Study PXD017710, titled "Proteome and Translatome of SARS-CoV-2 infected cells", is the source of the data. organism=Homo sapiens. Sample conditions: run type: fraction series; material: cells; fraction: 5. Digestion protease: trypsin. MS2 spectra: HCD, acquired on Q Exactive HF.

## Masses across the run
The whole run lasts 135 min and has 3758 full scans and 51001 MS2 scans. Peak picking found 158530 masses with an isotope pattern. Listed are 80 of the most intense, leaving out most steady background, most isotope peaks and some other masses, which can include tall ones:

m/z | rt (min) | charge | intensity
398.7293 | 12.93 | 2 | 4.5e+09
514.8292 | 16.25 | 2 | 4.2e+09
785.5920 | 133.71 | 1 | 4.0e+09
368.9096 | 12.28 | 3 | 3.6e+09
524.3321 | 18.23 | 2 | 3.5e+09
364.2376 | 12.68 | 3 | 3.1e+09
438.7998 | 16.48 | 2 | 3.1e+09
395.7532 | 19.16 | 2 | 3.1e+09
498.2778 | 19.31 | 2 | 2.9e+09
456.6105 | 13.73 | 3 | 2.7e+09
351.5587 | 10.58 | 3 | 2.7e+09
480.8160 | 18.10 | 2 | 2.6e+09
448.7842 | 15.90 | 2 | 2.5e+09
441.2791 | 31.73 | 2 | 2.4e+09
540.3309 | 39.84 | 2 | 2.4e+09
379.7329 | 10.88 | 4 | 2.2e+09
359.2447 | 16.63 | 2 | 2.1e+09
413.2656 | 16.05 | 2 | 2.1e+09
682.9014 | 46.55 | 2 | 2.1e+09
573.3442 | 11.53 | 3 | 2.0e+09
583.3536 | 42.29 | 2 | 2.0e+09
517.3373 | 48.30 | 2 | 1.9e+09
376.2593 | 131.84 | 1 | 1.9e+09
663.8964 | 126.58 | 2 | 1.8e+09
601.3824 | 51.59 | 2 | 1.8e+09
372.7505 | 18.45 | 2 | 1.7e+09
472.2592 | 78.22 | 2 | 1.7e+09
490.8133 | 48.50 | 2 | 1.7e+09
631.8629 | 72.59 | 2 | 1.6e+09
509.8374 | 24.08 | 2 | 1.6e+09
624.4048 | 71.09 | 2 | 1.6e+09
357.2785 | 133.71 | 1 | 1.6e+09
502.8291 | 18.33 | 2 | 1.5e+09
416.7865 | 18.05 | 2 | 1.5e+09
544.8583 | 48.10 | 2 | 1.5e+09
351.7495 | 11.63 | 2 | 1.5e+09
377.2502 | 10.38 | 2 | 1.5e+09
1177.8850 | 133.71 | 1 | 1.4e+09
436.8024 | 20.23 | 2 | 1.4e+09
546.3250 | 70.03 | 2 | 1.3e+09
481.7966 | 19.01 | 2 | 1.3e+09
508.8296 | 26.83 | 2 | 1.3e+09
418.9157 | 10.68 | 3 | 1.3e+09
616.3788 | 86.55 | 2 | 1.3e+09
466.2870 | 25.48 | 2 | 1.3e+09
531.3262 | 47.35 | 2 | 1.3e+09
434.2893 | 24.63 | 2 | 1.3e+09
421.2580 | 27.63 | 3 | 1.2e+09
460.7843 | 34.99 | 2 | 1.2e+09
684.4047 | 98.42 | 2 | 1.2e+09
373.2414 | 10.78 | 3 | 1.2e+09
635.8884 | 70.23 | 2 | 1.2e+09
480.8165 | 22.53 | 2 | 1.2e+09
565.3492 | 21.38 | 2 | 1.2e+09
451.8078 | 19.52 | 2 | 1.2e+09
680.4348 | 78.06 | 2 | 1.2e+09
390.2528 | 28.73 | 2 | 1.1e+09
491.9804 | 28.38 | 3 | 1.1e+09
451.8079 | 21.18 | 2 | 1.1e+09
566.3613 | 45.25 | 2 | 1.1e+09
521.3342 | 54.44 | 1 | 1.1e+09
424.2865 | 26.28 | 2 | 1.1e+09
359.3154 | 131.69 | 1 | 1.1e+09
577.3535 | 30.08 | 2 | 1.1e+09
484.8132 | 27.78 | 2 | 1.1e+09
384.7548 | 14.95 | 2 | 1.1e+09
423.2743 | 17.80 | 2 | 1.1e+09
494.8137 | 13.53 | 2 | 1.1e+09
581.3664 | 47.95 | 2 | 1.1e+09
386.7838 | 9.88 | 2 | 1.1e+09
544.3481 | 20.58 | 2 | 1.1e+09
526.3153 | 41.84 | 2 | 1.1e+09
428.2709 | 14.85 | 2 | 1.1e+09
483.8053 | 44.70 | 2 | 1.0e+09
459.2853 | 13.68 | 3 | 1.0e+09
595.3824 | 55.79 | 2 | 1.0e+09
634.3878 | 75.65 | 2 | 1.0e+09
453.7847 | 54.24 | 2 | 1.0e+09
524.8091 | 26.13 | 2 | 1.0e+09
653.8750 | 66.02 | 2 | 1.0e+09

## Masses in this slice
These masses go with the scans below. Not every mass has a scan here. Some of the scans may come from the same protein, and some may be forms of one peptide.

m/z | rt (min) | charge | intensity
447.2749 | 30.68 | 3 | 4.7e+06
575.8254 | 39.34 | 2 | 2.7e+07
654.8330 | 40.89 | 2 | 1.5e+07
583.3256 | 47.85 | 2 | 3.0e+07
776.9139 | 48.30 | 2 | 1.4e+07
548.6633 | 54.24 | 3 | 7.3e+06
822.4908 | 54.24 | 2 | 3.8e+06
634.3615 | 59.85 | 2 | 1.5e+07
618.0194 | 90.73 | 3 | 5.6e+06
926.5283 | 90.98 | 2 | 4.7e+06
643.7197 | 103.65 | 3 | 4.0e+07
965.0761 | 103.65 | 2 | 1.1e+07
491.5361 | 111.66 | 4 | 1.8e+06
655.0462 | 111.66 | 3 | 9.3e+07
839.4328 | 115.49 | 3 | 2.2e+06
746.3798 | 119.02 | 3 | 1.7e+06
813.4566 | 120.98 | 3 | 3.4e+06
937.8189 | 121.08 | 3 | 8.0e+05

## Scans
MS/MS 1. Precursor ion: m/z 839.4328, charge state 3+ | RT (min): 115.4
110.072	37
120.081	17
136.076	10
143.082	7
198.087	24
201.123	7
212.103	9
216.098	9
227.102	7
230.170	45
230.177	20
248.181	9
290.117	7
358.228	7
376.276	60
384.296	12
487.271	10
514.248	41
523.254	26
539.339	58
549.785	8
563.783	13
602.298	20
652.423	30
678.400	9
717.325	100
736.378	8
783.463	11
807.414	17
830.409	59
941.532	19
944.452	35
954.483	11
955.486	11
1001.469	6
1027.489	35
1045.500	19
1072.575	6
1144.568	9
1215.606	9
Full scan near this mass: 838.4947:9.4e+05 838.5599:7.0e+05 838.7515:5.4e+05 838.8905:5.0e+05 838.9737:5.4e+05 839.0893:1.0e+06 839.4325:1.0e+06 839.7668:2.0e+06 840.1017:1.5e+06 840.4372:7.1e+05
Putative peptide: [TMT6plex]-GAEDDLNTVAAGTMTGMLYK[TMT6plex]
Posterior probability: 99%
Next best: -
Protein: Mitochondrial import inner membrane translocase subunit Tim23 (TIMM23, O14925) (or a close relative)
Peaks accounted for: b5 at 717.33; y1 at 376.28; b6 at 830.41; y2 at 539.34; tag ion at 230.17; b7 at 944.45; b8-18 at 1027.49; y3 at 652.42; int. NT-18 at 198.09; b4 at 602.30; b8 at 1045.50; y6 at 941.53; y4 at 783.46; Y immonium at 136.08; b3 at 487.27; b9 at 1144.57; b10 at 1215.61; int. NT at 216.10; int. GTM at 290.12; int. AA at 143.08; b2 at 358.23; int. TV at 201.12; y7 at 1072.58

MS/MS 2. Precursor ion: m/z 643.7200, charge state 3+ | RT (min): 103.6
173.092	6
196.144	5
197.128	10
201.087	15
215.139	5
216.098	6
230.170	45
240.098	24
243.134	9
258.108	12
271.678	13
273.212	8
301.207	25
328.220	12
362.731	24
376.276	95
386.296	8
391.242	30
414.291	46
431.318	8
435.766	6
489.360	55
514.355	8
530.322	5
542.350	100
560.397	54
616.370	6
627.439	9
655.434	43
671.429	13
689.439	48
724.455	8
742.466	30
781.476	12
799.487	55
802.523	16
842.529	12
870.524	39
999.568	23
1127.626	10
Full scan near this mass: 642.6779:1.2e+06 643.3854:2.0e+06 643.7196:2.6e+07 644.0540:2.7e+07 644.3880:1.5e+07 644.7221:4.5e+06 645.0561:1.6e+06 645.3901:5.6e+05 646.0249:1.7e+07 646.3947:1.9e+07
Putative peptide: [TMT6plex]-AIQLSGAEQLEALK[TMT6plex]
Posterior probability: 99%
Next best: -
Protein: COP9 signalosome complex subunit 4 (COPS4, Q9BT78)
Peaks accounted for: b3 at 542.35; y1 at 376.28; y2 at 489.36; b6 at 799.49; y3 at 560.40; y4 at 689.44; b2 at 414.29; tag ion at 230.17; b4 at 655.43; b7 at 870.52; b5 at 742.47; b1 at 301.21; int. EQ-18 at 240.10; b8 at 999.57; y5 at 802.52; int. AE at 201.09; y4-18 at 671.43; b6-18 at 781.48; int. EQ at 258.11; a7 at 842.53; b9 at 1127.63; int. LE at 243.13; a4 at 627.44; a3 at 514.36; a2 at 386.30; b5-18 at 724.46; a1 at 273.21; int. AE-28 at 173.09; int. SGA at 216.10; int. LE-28 at 215.14

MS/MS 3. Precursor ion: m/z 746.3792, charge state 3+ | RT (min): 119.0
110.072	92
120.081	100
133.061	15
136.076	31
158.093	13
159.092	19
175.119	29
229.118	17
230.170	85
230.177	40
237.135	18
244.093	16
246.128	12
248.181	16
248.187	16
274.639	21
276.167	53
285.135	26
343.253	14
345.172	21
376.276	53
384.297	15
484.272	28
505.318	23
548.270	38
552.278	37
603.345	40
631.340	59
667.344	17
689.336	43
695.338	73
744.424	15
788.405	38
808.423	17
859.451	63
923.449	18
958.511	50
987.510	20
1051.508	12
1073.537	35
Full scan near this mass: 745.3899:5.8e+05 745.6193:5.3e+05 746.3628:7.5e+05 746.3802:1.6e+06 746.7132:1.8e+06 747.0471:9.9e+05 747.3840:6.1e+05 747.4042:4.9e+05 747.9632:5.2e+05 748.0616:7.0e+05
Putative peptide: [TMT6plex]-M[Oxidation]NGFIDQIDGIVHFETR
Posterior probability: 99%
Next best: -
Protein: COP9 signalosome complex subunit 4 (COPS4, Q9BT78)
Peaks accounted for: F immonium at 120.08; H immonium at 110.07; tag ion at 230.17; b4 at 695.34; b6-64 at 859.45; b4-64 at 631.34; y2 at 276.17; y8 at 958.51; y5 at 689.34; y6 at 788.41; b3 at 548.27; y4 at 552.28; y9 at 1073.54; y1 at 175.12; b3-64 at 484.27; int. HF at 285.14; y5^2+ at 345.17; b7-64 at 987.51; b6 at 923.45; int. VH at 237.14; int. ID at 229.12; a4 at 667.34; b5 at 808.42; int. DQ at 244.09; b5-64 at 744.42; y1-17 at 158.09; b7 at 1051.51

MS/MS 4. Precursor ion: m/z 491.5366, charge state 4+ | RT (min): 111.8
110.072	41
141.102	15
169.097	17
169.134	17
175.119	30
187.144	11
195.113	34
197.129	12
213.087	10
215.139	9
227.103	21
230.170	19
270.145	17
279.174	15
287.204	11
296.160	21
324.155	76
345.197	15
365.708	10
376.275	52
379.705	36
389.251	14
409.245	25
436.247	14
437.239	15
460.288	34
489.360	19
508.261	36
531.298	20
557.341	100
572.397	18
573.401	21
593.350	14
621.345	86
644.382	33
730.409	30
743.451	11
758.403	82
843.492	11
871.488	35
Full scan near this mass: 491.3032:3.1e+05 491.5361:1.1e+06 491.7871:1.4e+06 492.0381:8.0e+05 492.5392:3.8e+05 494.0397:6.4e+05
Putative peptide: [TMT6plex]-DYLHLPPEIVPATLR
Posterior probability: 99%
Next best: -
Protein: Small ribosomal subunit protein eS10 (RPS10, P46783)
Peaks accounted for: y5 at 557.34; b3 at 621.35; b4 at 758.40; int. PPE at 324.16; H immonium at 110.07; b2 at 508.26; b4^2+ at 379.71; b5 at 871.49; int. PP at 195.11; y4 at 460.29; y1 at 175.12; a4 at 730.41; int. PE at 227.10; tag ion at 230.17; int. VP-28 at 169.13; int. PA at 169.10; int. PAT at 270.15; b1 at 345.20; y5^2+ at 279.17; int. PA-28 at 141.10; int. LPPE at 437.24; b5^2+ at 436.25; a3 at 593.35; y3 at 389.25; int. VP at 197.13; a5 at 843.49; int. TL-28 at 187.14; int. TL at 215.14

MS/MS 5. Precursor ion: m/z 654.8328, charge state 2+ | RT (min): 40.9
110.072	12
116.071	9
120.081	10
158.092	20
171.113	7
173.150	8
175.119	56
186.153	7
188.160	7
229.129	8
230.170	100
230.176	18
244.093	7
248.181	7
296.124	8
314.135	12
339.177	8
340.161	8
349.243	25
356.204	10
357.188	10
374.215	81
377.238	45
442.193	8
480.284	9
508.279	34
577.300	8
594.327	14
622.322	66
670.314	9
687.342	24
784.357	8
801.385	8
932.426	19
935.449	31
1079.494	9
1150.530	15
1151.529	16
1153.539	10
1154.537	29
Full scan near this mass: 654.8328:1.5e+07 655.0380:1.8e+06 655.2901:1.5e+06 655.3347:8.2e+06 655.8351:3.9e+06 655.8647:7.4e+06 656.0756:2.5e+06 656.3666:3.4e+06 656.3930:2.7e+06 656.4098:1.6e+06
Putative peptide: [TMT6plex]-FMNPTDQAR
Posterior probability: 99%
Next best: -
Protein: WW domain-binding protein 11 (WBP11, Q9Y2W2)
Peaks accounted for: tag ion at 230.17; y3 at 374.22; b3 at 622.32; y1 at 175.12; b1 at 377.24; b2 at 508.28; b6 at 935.45; a1 at 349.24; y6 at 687.34; y1-17 at 158.09; y8 at 932.43; a3 at 594.33; int. PTD at 314.14; F immonium at 120.08; y3-18 at 356.20; y3-17 at 357.19; a2 at 480.28; y6-17 at 670.31; y7 at 801.39; y7-17 at 784.36; int. PTD-18 at 296.12; int. PTDQ at 442.19; y2-17 at 229.13; int. DQ at 244.09

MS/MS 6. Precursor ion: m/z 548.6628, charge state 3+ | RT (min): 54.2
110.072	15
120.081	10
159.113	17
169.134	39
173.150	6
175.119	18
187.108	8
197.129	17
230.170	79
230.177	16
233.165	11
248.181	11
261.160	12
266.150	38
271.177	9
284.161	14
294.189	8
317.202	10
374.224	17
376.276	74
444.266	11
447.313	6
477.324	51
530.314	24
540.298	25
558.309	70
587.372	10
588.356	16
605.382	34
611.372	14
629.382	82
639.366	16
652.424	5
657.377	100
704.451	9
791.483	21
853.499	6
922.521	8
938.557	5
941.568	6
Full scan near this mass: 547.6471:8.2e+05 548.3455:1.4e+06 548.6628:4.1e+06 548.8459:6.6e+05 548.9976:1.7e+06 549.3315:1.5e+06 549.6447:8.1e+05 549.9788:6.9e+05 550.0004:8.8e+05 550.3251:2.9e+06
Putative peptide: [TMT6plex]-SGPSVPVSVQTK[TMT6plex]
Posterior probability: 99%
Next best: -
Protein: WW domain-binding protein 11 (WBP11, Q9Y2W2)
Peaks accounted for: b5 at 657.38; a5 at 629.38; tag ion at 230.17; y1 at 376.28; b4 at 558.31; y2 at 477.32; int. VP-28 at 169.13; int. PSV-18 at 266.15; y3 at 605.38; b4-18 at 540.30; a4 at 530.31; y5 at 791.48; int. SV-28 at 159.11; b2 at 374.22; int. VP at 197.13; y3-17 at 588.36; b5-18 at 639.37; int. PSV at 284.16; b1 at 317.20; y3-18 at 587.37; y4 at 704.45; b8-18 at 922.52; y3-18^2+ at 294.19; int. SV at 187.11; b7 at 853.50

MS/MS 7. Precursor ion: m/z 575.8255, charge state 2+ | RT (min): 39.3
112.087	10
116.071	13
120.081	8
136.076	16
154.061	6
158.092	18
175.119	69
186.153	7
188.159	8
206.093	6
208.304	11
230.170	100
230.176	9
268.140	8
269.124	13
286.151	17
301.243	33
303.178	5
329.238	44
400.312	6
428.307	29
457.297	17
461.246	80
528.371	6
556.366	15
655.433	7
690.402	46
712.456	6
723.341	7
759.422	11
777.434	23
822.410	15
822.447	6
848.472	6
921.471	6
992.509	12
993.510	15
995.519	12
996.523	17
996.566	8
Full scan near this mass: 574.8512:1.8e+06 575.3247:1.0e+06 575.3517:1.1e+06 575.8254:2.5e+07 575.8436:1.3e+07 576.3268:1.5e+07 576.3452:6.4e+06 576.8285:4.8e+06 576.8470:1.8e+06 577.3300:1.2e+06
Putative peptide: [TMT6plex]-VVFDSAQR
Posterior probability: 99%
Next best: -
Protein: Acylamino-acid-releasing enzyme (APEH, P13798)
Peaks accounted for: tag ion at 230.17; y4 at 461.25; y1 at 175.12; b4 at 690.40; b1 at 329.24; a1 at 301.24; b2 at 428.31; b5 at 777.43; y1-17 at 158.09; y2-17 at 286.15; y7 at 822.41; b5-18 at 759.42; R-17 immonium at 112.09; F immonium at 120.08; y6 at 723.34; b6 at 848.47; a2 at 400.31; y2 at 303.18
Looks chimeric with: [TMT6plex]-VQVVGTYR [z=2] - b2 at 457.30; b3 at 556.37; b4 at 655.43; b5 at 712.46; y7 at 822.45

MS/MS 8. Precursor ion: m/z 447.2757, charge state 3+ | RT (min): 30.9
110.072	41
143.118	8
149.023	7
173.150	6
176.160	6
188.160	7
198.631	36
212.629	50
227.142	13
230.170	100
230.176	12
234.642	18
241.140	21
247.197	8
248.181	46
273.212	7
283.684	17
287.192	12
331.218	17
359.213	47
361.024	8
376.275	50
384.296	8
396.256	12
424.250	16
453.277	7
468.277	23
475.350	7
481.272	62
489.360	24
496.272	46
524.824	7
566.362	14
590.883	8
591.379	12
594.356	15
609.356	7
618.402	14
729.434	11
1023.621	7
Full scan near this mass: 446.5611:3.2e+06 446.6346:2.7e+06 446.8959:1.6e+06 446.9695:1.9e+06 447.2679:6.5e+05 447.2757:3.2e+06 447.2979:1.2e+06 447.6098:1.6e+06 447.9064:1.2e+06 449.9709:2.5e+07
Putative peptide: [TMT6plex]-GHGLQELK[TMT6plex]
Posterior probability: 99%
Next best: -
Protein: Putative GTP-binding protein 6 (GTPBP6, O43824)
Peaks accounted for: tag ion at 230.17; b3 at 481.27; b2^2+ at 212.63; y1 at 376.28; H immonium at 110.07; y2 at 489.36; b3^2+ at 241.14; b2 at 424.25; b4 at 594.36; a4 at 566.36; y3 at 618.40; b1 at 287.19; a2 at 396.26; y4-17 at 729.43; a3 at 453.28

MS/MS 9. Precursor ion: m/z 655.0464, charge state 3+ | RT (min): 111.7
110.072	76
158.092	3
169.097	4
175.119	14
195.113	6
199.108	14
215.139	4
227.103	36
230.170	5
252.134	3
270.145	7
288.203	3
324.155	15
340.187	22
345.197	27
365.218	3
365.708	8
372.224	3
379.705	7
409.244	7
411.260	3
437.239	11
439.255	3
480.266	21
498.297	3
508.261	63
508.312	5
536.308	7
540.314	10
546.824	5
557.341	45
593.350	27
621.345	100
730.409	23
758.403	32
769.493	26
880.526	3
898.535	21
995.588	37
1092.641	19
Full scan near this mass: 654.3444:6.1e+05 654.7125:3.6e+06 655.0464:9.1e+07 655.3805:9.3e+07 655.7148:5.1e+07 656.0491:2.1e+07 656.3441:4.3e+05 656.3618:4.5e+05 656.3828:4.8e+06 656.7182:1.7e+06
The same neutral mass as scan 4, at another charge and at about the same time. The peaks in common include scan 4's b1, b2, b3, b4, b4^2+, y1 and y5.
Putative peptide: [TMT6plex]-DYLHLPPEIVPATLR
Posterior probability: 99%
Next best: -
Protein: Small ribosomal subunit protein eS10 (RPS10, P46783)
Peaks accounted for: b3 at 621.35; H immonium at 110.07; b2 at 508.26; y5 at 557.34; y9 at 995.59; int. PE at 227.10; b4 at 758.40; a3 at 593.35; b1 at 345.20; y7 at 769.49; a4 at 730.41; int. PEI at 340.19; y8 at 898.54; a2 at 480.27; y10 at 1092.64; int. PPE at 324.16; int. PE-28 at 199.11; y1 at 175.12; int. LPPE at 437.24; y5-17 at 540.31; int. PAT at 270.15; b4^2+ at 379.71; int. PPEIV at 536.31; int. PP at 195.11; tag ion at 230.17; y10^2+ at 546.82; int. TL at 215.14; int. PA at 169.10; y9^2+ at 498.30; int. PEIV at 439.26; int. PAT-18 at 252.13; y1-17 at 158.09; y3-17 at 372.22; y8-18 at 880.53; y2 at 288.20

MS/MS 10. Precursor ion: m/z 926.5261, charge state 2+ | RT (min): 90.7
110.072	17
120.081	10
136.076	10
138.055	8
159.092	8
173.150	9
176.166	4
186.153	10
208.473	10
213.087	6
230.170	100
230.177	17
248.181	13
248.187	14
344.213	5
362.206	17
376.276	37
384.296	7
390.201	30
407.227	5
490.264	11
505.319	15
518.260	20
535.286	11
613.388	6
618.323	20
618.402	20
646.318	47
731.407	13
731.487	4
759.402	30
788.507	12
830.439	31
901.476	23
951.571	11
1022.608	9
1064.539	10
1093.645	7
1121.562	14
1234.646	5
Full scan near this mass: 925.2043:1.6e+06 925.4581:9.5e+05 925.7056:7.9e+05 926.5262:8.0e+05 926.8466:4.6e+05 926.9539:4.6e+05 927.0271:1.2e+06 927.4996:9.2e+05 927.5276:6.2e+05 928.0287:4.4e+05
Putative peptide: [TMT6plex]-C[Carbamidomethyl]QQLAAYGILEK[TMT6plex]
Posterior probability: 99%
Next best: -
Protein: COP9 signalosome complex subunit 4 (COPS4, Q9BT78)
Peaks accounted for: tag ion at 230.17; b3 at 646.32; y1 at 376.28; b5 at 830.44; b1 at 390.20; b4 at 759.40; b6 at 901.48; y3 at 618.40; b2 at 518.26; a3 at 618.32; a1 at 362.21; y2 at 505.32; b8 at 1121.56; a4 at 731.41; y5 at 788.51; a2 at 490.26; y6 at 951.57; Y immonium at 136.08; b7 at 1064.54; y7 at 1022.61; y8 at 1093.65; b9 at 1234.65; y4 at 731.49

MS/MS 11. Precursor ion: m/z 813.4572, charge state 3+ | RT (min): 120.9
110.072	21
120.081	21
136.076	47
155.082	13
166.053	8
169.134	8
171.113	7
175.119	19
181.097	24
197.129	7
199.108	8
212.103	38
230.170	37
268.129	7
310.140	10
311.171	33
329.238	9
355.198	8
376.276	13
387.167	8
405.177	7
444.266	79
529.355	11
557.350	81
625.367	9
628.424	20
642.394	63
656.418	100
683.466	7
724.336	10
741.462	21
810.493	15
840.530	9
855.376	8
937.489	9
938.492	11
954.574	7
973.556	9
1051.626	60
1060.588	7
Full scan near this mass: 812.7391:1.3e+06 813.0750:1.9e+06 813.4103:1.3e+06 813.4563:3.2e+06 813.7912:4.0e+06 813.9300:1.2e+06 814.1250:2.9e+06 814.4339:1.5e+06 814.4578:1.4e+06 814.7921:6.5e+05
Putative peptide: [TMT6plex]-VDLVPGYSPTEPNVVPVSALR
Posterior probability: 99%
Next best: -
Protein: Putative GTP-binding protein 6 (GTPBP6, O43824)
Peaks accounted for: b4 at 656.42; b3 at 557.35; b2 at 444.27; y6 at 642.39; y10 at 1051.63; Y immonium at 136.08; int. PN at 212.10; tag ion at 230.17; int. PNV at 311.17; int. PT-18 at 181.10; y7 at 741.46; a4 at 628.42; y1 at 175.12; b6 at 810.49; int. PG at 155.08; a3 at 529.36; b7 at 973.56; b1 at 329.24; y6-17 at 625.37; y8 at 840.53; int. PT at 199.11; int. VP-28 at 169.13; int. PVSA at 355.20; int. PT-28 at 171.11; y9 at 954.57; b8 at 1060.59; int. VP at 197.13; int. PGYS at 405.18

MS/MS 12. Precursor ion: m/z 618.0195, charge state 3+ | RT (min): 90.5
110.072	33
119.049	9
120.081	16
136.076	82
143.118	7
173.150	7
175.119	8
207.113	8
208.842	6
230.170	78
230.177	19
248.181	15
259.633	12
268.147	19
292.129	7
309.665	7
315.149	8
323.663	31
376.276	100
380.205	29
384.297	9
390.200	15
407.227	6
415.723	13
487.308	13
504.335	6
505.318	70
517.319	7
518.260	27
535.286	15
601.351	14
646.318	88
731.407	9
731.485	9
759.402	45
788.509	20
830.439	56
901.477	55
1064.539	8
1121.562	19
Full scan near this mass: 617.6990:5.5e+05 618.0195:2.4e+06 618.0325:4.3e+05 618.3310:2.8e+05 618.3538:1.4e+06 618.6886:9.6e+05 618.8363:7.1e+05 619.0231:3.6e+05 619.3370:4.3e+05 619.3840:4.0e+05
Same neutral mass as scan 10, at another charge and at about the same time. The peaks in common include scan 10's b5, b6, b7, b8, y1, y2, y4 and y5.
Putative peptide: [TMT6plex]-C[Carbamidomethyl]QQLAAYGILEK[TMT6plex]
Posterior probability: 99%
Next best: -
Protein: COP9 signalosome complex subunit 4 (COPS4, Q9BT78)
Peaks accounted for: y1 at 376.28; b3 at 646.32; Y immonium at 136.08; tag ion at 230.17; y2 at 505.32; b5 at 830.44; b6 at 901.48; b4 at 759.40; b2 at 518.26; y5 at 788.51; b8 at 1121.56; b1 at 390.20; y2-18 at 487.31; a4 at 731.41; y4 at 731.49; b7 at 1064.54; int. AYG at 292.13

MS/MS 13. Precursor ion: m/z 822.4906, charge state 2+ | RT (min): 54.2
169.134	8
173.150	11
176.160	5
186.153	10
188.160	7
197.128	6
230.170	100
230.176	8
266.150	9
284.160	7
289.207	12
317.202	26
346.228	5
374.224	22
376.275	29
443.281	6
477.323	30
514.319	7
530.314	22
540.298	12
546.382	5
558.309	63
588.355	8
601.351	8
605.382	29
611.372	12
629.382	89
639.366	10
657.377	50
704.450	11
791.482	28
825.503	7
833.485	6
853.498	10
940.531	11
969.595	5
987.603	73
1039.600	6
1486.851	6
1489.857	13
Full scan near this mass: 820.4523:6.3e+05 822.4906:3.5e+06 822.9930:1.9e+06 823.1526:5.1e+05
Same neutral mass as scan 6, in a different charge state and at about the same time. Shared peaks include that scan's b4, b5, b7, y1, y2, y3, y4 and y5.
Putative peptide: [TMT6plex]-SGPSVPVSVQTK[TMT6plex]
Posterior probability: 99%
Next best: -
Protein: WW domain-binding protein 11 (WBP11, Q9Y2W2)
Peaks accounted for: tag ion at 230.17; a5 at 629.38; y7 at 987.60; b4 at 558.31; b5 at 657.38; y2 at 477.32; y1 at 376.28; y3 at 605.38; y5 at 791.48; b1 at 317.20; b2 at 374.22; a4 at 530.31; b4-18 at 540.30; a1 at 289.21; b8 at 940.53; y4 at 704.45; b7 at 853.50; b5-18 at 639.37; int. PSV-18 at 266.15; y3-17 at 588.36; int. VP-28 at 169.13; int. PSV at 284.16; a7 at 825.50; int. VP at 197.13; b9 at 1039.60; a3 at 443.28; a2 at 346.23; y7-18 at 969.60

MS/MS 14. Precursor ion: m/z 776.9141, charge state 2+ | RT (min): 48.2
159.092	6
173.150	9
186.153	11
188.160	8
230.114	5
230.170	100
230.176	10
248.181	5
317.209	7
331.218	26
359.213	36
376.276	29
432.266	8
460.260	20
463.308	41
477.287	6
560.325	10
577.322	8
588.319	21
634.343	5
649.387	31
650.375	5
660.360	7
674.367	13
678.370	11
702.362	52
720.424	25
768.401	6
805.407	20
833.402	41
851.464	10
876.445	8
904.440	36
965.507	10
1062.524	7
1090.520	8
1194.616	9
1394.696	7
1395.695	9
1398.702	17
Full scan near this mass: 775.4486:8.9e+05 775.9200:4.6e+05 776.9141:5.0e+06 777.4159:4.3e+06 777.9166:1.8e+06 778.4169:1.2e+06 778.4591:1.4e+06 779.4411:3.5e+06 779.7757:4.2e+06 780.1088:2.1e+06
Putative peptide: [TMT6plex]-ETQNMAWSK[TMT6plex]
Posterior probability: 99%
Next best: -
Protein: Mitochondrial import inner membrane translocase subunit Tim23 (TIMM23, O14925) (or a close relative)
Peaks accounted for: tag ion at 230.17; b4 at 702.36; b5 at 833.40; y2 at 463.31; b6 at 904.44; b1 at 359.21; y3 at 649.39; y1 at 376.28; a1 at 331.22; y4 at 720.42; b3 at 588.32; b2 at 460.26; a5 at 805.41; a4 at 674.37; y5 at 851.46; y6 at 965.51; a3 at 560.33; y8 at 1194.62; a2 at 432.27; a6 at 876.45; b7 at 1090.52; a7 at 1062.52; W immonium at 159.09; p-17^2+ at 768.40; int. TQ at 230.11

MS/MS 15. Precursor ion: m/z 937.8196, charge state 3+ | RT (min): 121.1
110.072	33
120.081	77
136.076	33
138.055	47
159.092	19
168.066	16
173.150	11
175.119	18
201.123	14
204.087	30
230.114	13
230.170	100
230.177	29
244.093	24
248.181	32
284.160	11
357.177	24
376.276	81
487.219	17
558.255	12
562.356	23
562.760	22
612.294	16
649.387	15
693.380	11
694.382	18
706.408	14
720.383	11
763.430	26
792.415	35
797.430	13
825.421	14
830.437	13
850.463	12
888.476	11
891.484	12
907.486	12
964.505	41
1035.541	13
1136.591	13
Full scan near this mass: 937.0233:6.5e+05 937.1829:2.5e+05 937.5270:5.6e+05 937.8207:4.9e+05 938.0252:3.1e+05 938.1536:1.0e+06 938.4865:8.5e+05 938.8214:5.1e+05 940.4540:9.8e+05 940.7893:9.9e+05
Putative peptide: QDLFAVDTQVGTVTSLTAGGSGGSWK[TMT6plex]
Posterior probability: 90%
Next best: -
Protein: Acylamino-acid-releasing enzyme (APEH, P13798)
Peaks accounted for: tag ion at 230.17; y1 at 376.28; F immonium at 120.08; y8 at 964.51; y5 at 763.43; b2 at 244.09; b3 at 357.18; y2 at 562.36; W immonium at 159.09; b4-17 at 487.22; y3 at 649.39; y4 at 706.41; int. TV at 201.12; y10 at 1136.59; y9 at 1035.54; int. TQ at 230.11; y7 at 907.49; b5-17 at 558.26; y6 at 850.46; y17-18^2+ at 888.48

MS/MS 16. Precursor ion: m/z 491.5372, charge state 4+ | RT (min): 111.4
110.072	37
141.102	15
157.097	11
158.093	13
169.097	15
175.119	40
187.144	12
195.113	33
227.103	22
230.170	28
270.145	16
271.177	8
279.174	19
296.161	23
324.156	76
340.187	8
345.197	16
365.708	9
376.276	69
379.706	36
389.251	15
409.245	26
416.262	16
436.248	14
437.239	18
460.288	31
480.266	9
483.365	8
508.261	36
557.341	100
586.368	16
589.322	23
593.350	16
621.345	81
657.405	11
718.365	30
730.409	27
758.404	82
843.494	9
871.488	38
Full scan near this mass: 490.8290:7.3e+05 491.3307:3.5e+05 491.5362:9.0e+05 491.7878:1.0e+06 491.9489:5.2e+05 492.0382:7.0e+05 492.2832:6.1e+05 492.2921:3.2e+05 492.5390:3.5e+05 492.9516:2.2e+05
Same neutral mass as scan 9, in a different charge state and at about the same time. Shared peaks include scan 9's b1, b2, b3, b4, b4^2+, y1 and y5.
Putative peptide: [TMT6plex]-DYLHLPPEIVPATLR
Posterior probability: 99%
Next best: -
Protein: Small ribosomal subunit protein eS10 (RPS10, P46783)
Peaks accounted for: y5 at 557.34; b4 at 758.40; b3 at 621.35; int. PPE at 324.16; y1 at 175.12; b5 at 871.49; H immonium at 110.07; b4^2+ at 379.71; b2 at 508.26; int. PP at 195.11; y4 at 460.29; tag ion at 230.17; a4 at 730.41; int. PE at 227.10; y5^2+ at 279.17; int. LPPE at 437.24; int. PAT at 270.15; b1 at 345.20; a3 at 593.35; int. PA at 169.10; y3 at 389.25; int. PA-28 at 141.10; b5^2+ at 436.25; y1-17 at 158.09; a2 at 480.27; a5 at 843.49; y2-17 at 271.18; int. PEI at 340.19

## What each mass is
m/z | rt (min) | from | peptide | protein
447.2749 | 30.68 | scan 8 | [TMT6plex]-GHGLQELK[TMT6plex] | GTPBP6
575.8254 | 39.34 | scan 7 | [TMT6plex]-VVFDSAQR | APEH
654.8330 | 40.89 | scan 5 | [TMT6plex]-FMNPTDQAR | WBP11
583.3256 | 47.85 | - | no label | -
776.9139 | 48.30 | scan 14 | [TMT6plex]-ETQNMAWSK[TMT6plex] | TIMM23 (or a close relative)
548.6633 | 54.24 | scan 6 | [TMT6plex]-SGPSVPVSVQTK[TMT6plex] | WBP11
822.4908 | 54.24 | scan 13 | [TMT6plex]-SGPSVPVSVQTK[TMT6plex] | WBP11
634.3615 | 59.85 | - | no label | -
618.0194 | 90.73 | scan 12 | [TMT6plex]-C[Carbamidomethyl]QQLAAYGILEK[TMT6plex] | COPS4
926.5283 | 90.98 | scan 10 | [TMT6plex]-C[Carbamidomethyl]QQLAAYGILEK[TMT6plex] | COPS4
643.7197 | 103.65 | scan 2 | [TMT6plex]-AIQLSGAEQLEALK[TMT6plex] | COPS4
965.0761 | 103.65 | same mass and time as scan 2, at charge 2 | [TMT6plex]-AIQLSGAEQLEALK[TMT6plex] | COPS4
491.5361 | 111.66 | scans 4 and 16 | [TMT6plex]-DYLHLPPEIVPATLR | RPS10
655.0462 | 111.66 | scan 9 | [TMT6plex]-DYLHLPPEIVPATLR | RPS10
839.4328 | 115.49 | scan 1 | [TMT6plex]-GAEDDLNTVAAGTMTGMLYK[TMT6plex] | TIMM23 (or a close relative)
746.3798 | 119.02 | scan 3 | [TMT6plex]-M[Oxidation]NGFIDQIDGIVHFETR | COPS4
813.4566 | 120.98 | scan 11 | [TMT6plex]-VDLVPGYSPTEPNVVPVSALR | GTPBP6
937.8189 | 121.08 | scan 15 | QDLFAVDTQVGTVTSLTAGGSGGSWK[TMT6plex] | APEH

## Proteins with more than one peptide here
- Scans 1 and 14: 2 peptides of Mitochondrial import inner membrane translocase subunit Tim23 (TIMM23, O14925). These scans cover residues 102-110 and 150-169 of its 209 residues. Each could also come from a close relative.
- Scans 2, 3, 10 and 12: 3 peptides of COP9 signalosome complex subunit 4 (COPS4, Q9BT78). These scans cover residues 33-46, 255-266 and 348-364 of its 406 residues.
- Scans 5, 6 and 13: 2 peptides of WW domain-binding protein 11 (WBP11, Q9Y2W2). These scans cover residues 14-22 and 615-626 of its 641 residues.
- Scans 7 and 15: 2 peptides of Acylamino-acid-releasing enzyme (APEH, P13798). These scans cover residues 376-383 and 386-411 of its 732 residues.
- Scans 8 and 11: 2 peptides of Putative GTP-binding protein 6 (GTPBP6, O43824). These scans cover residues 420-448 of its 516 residues.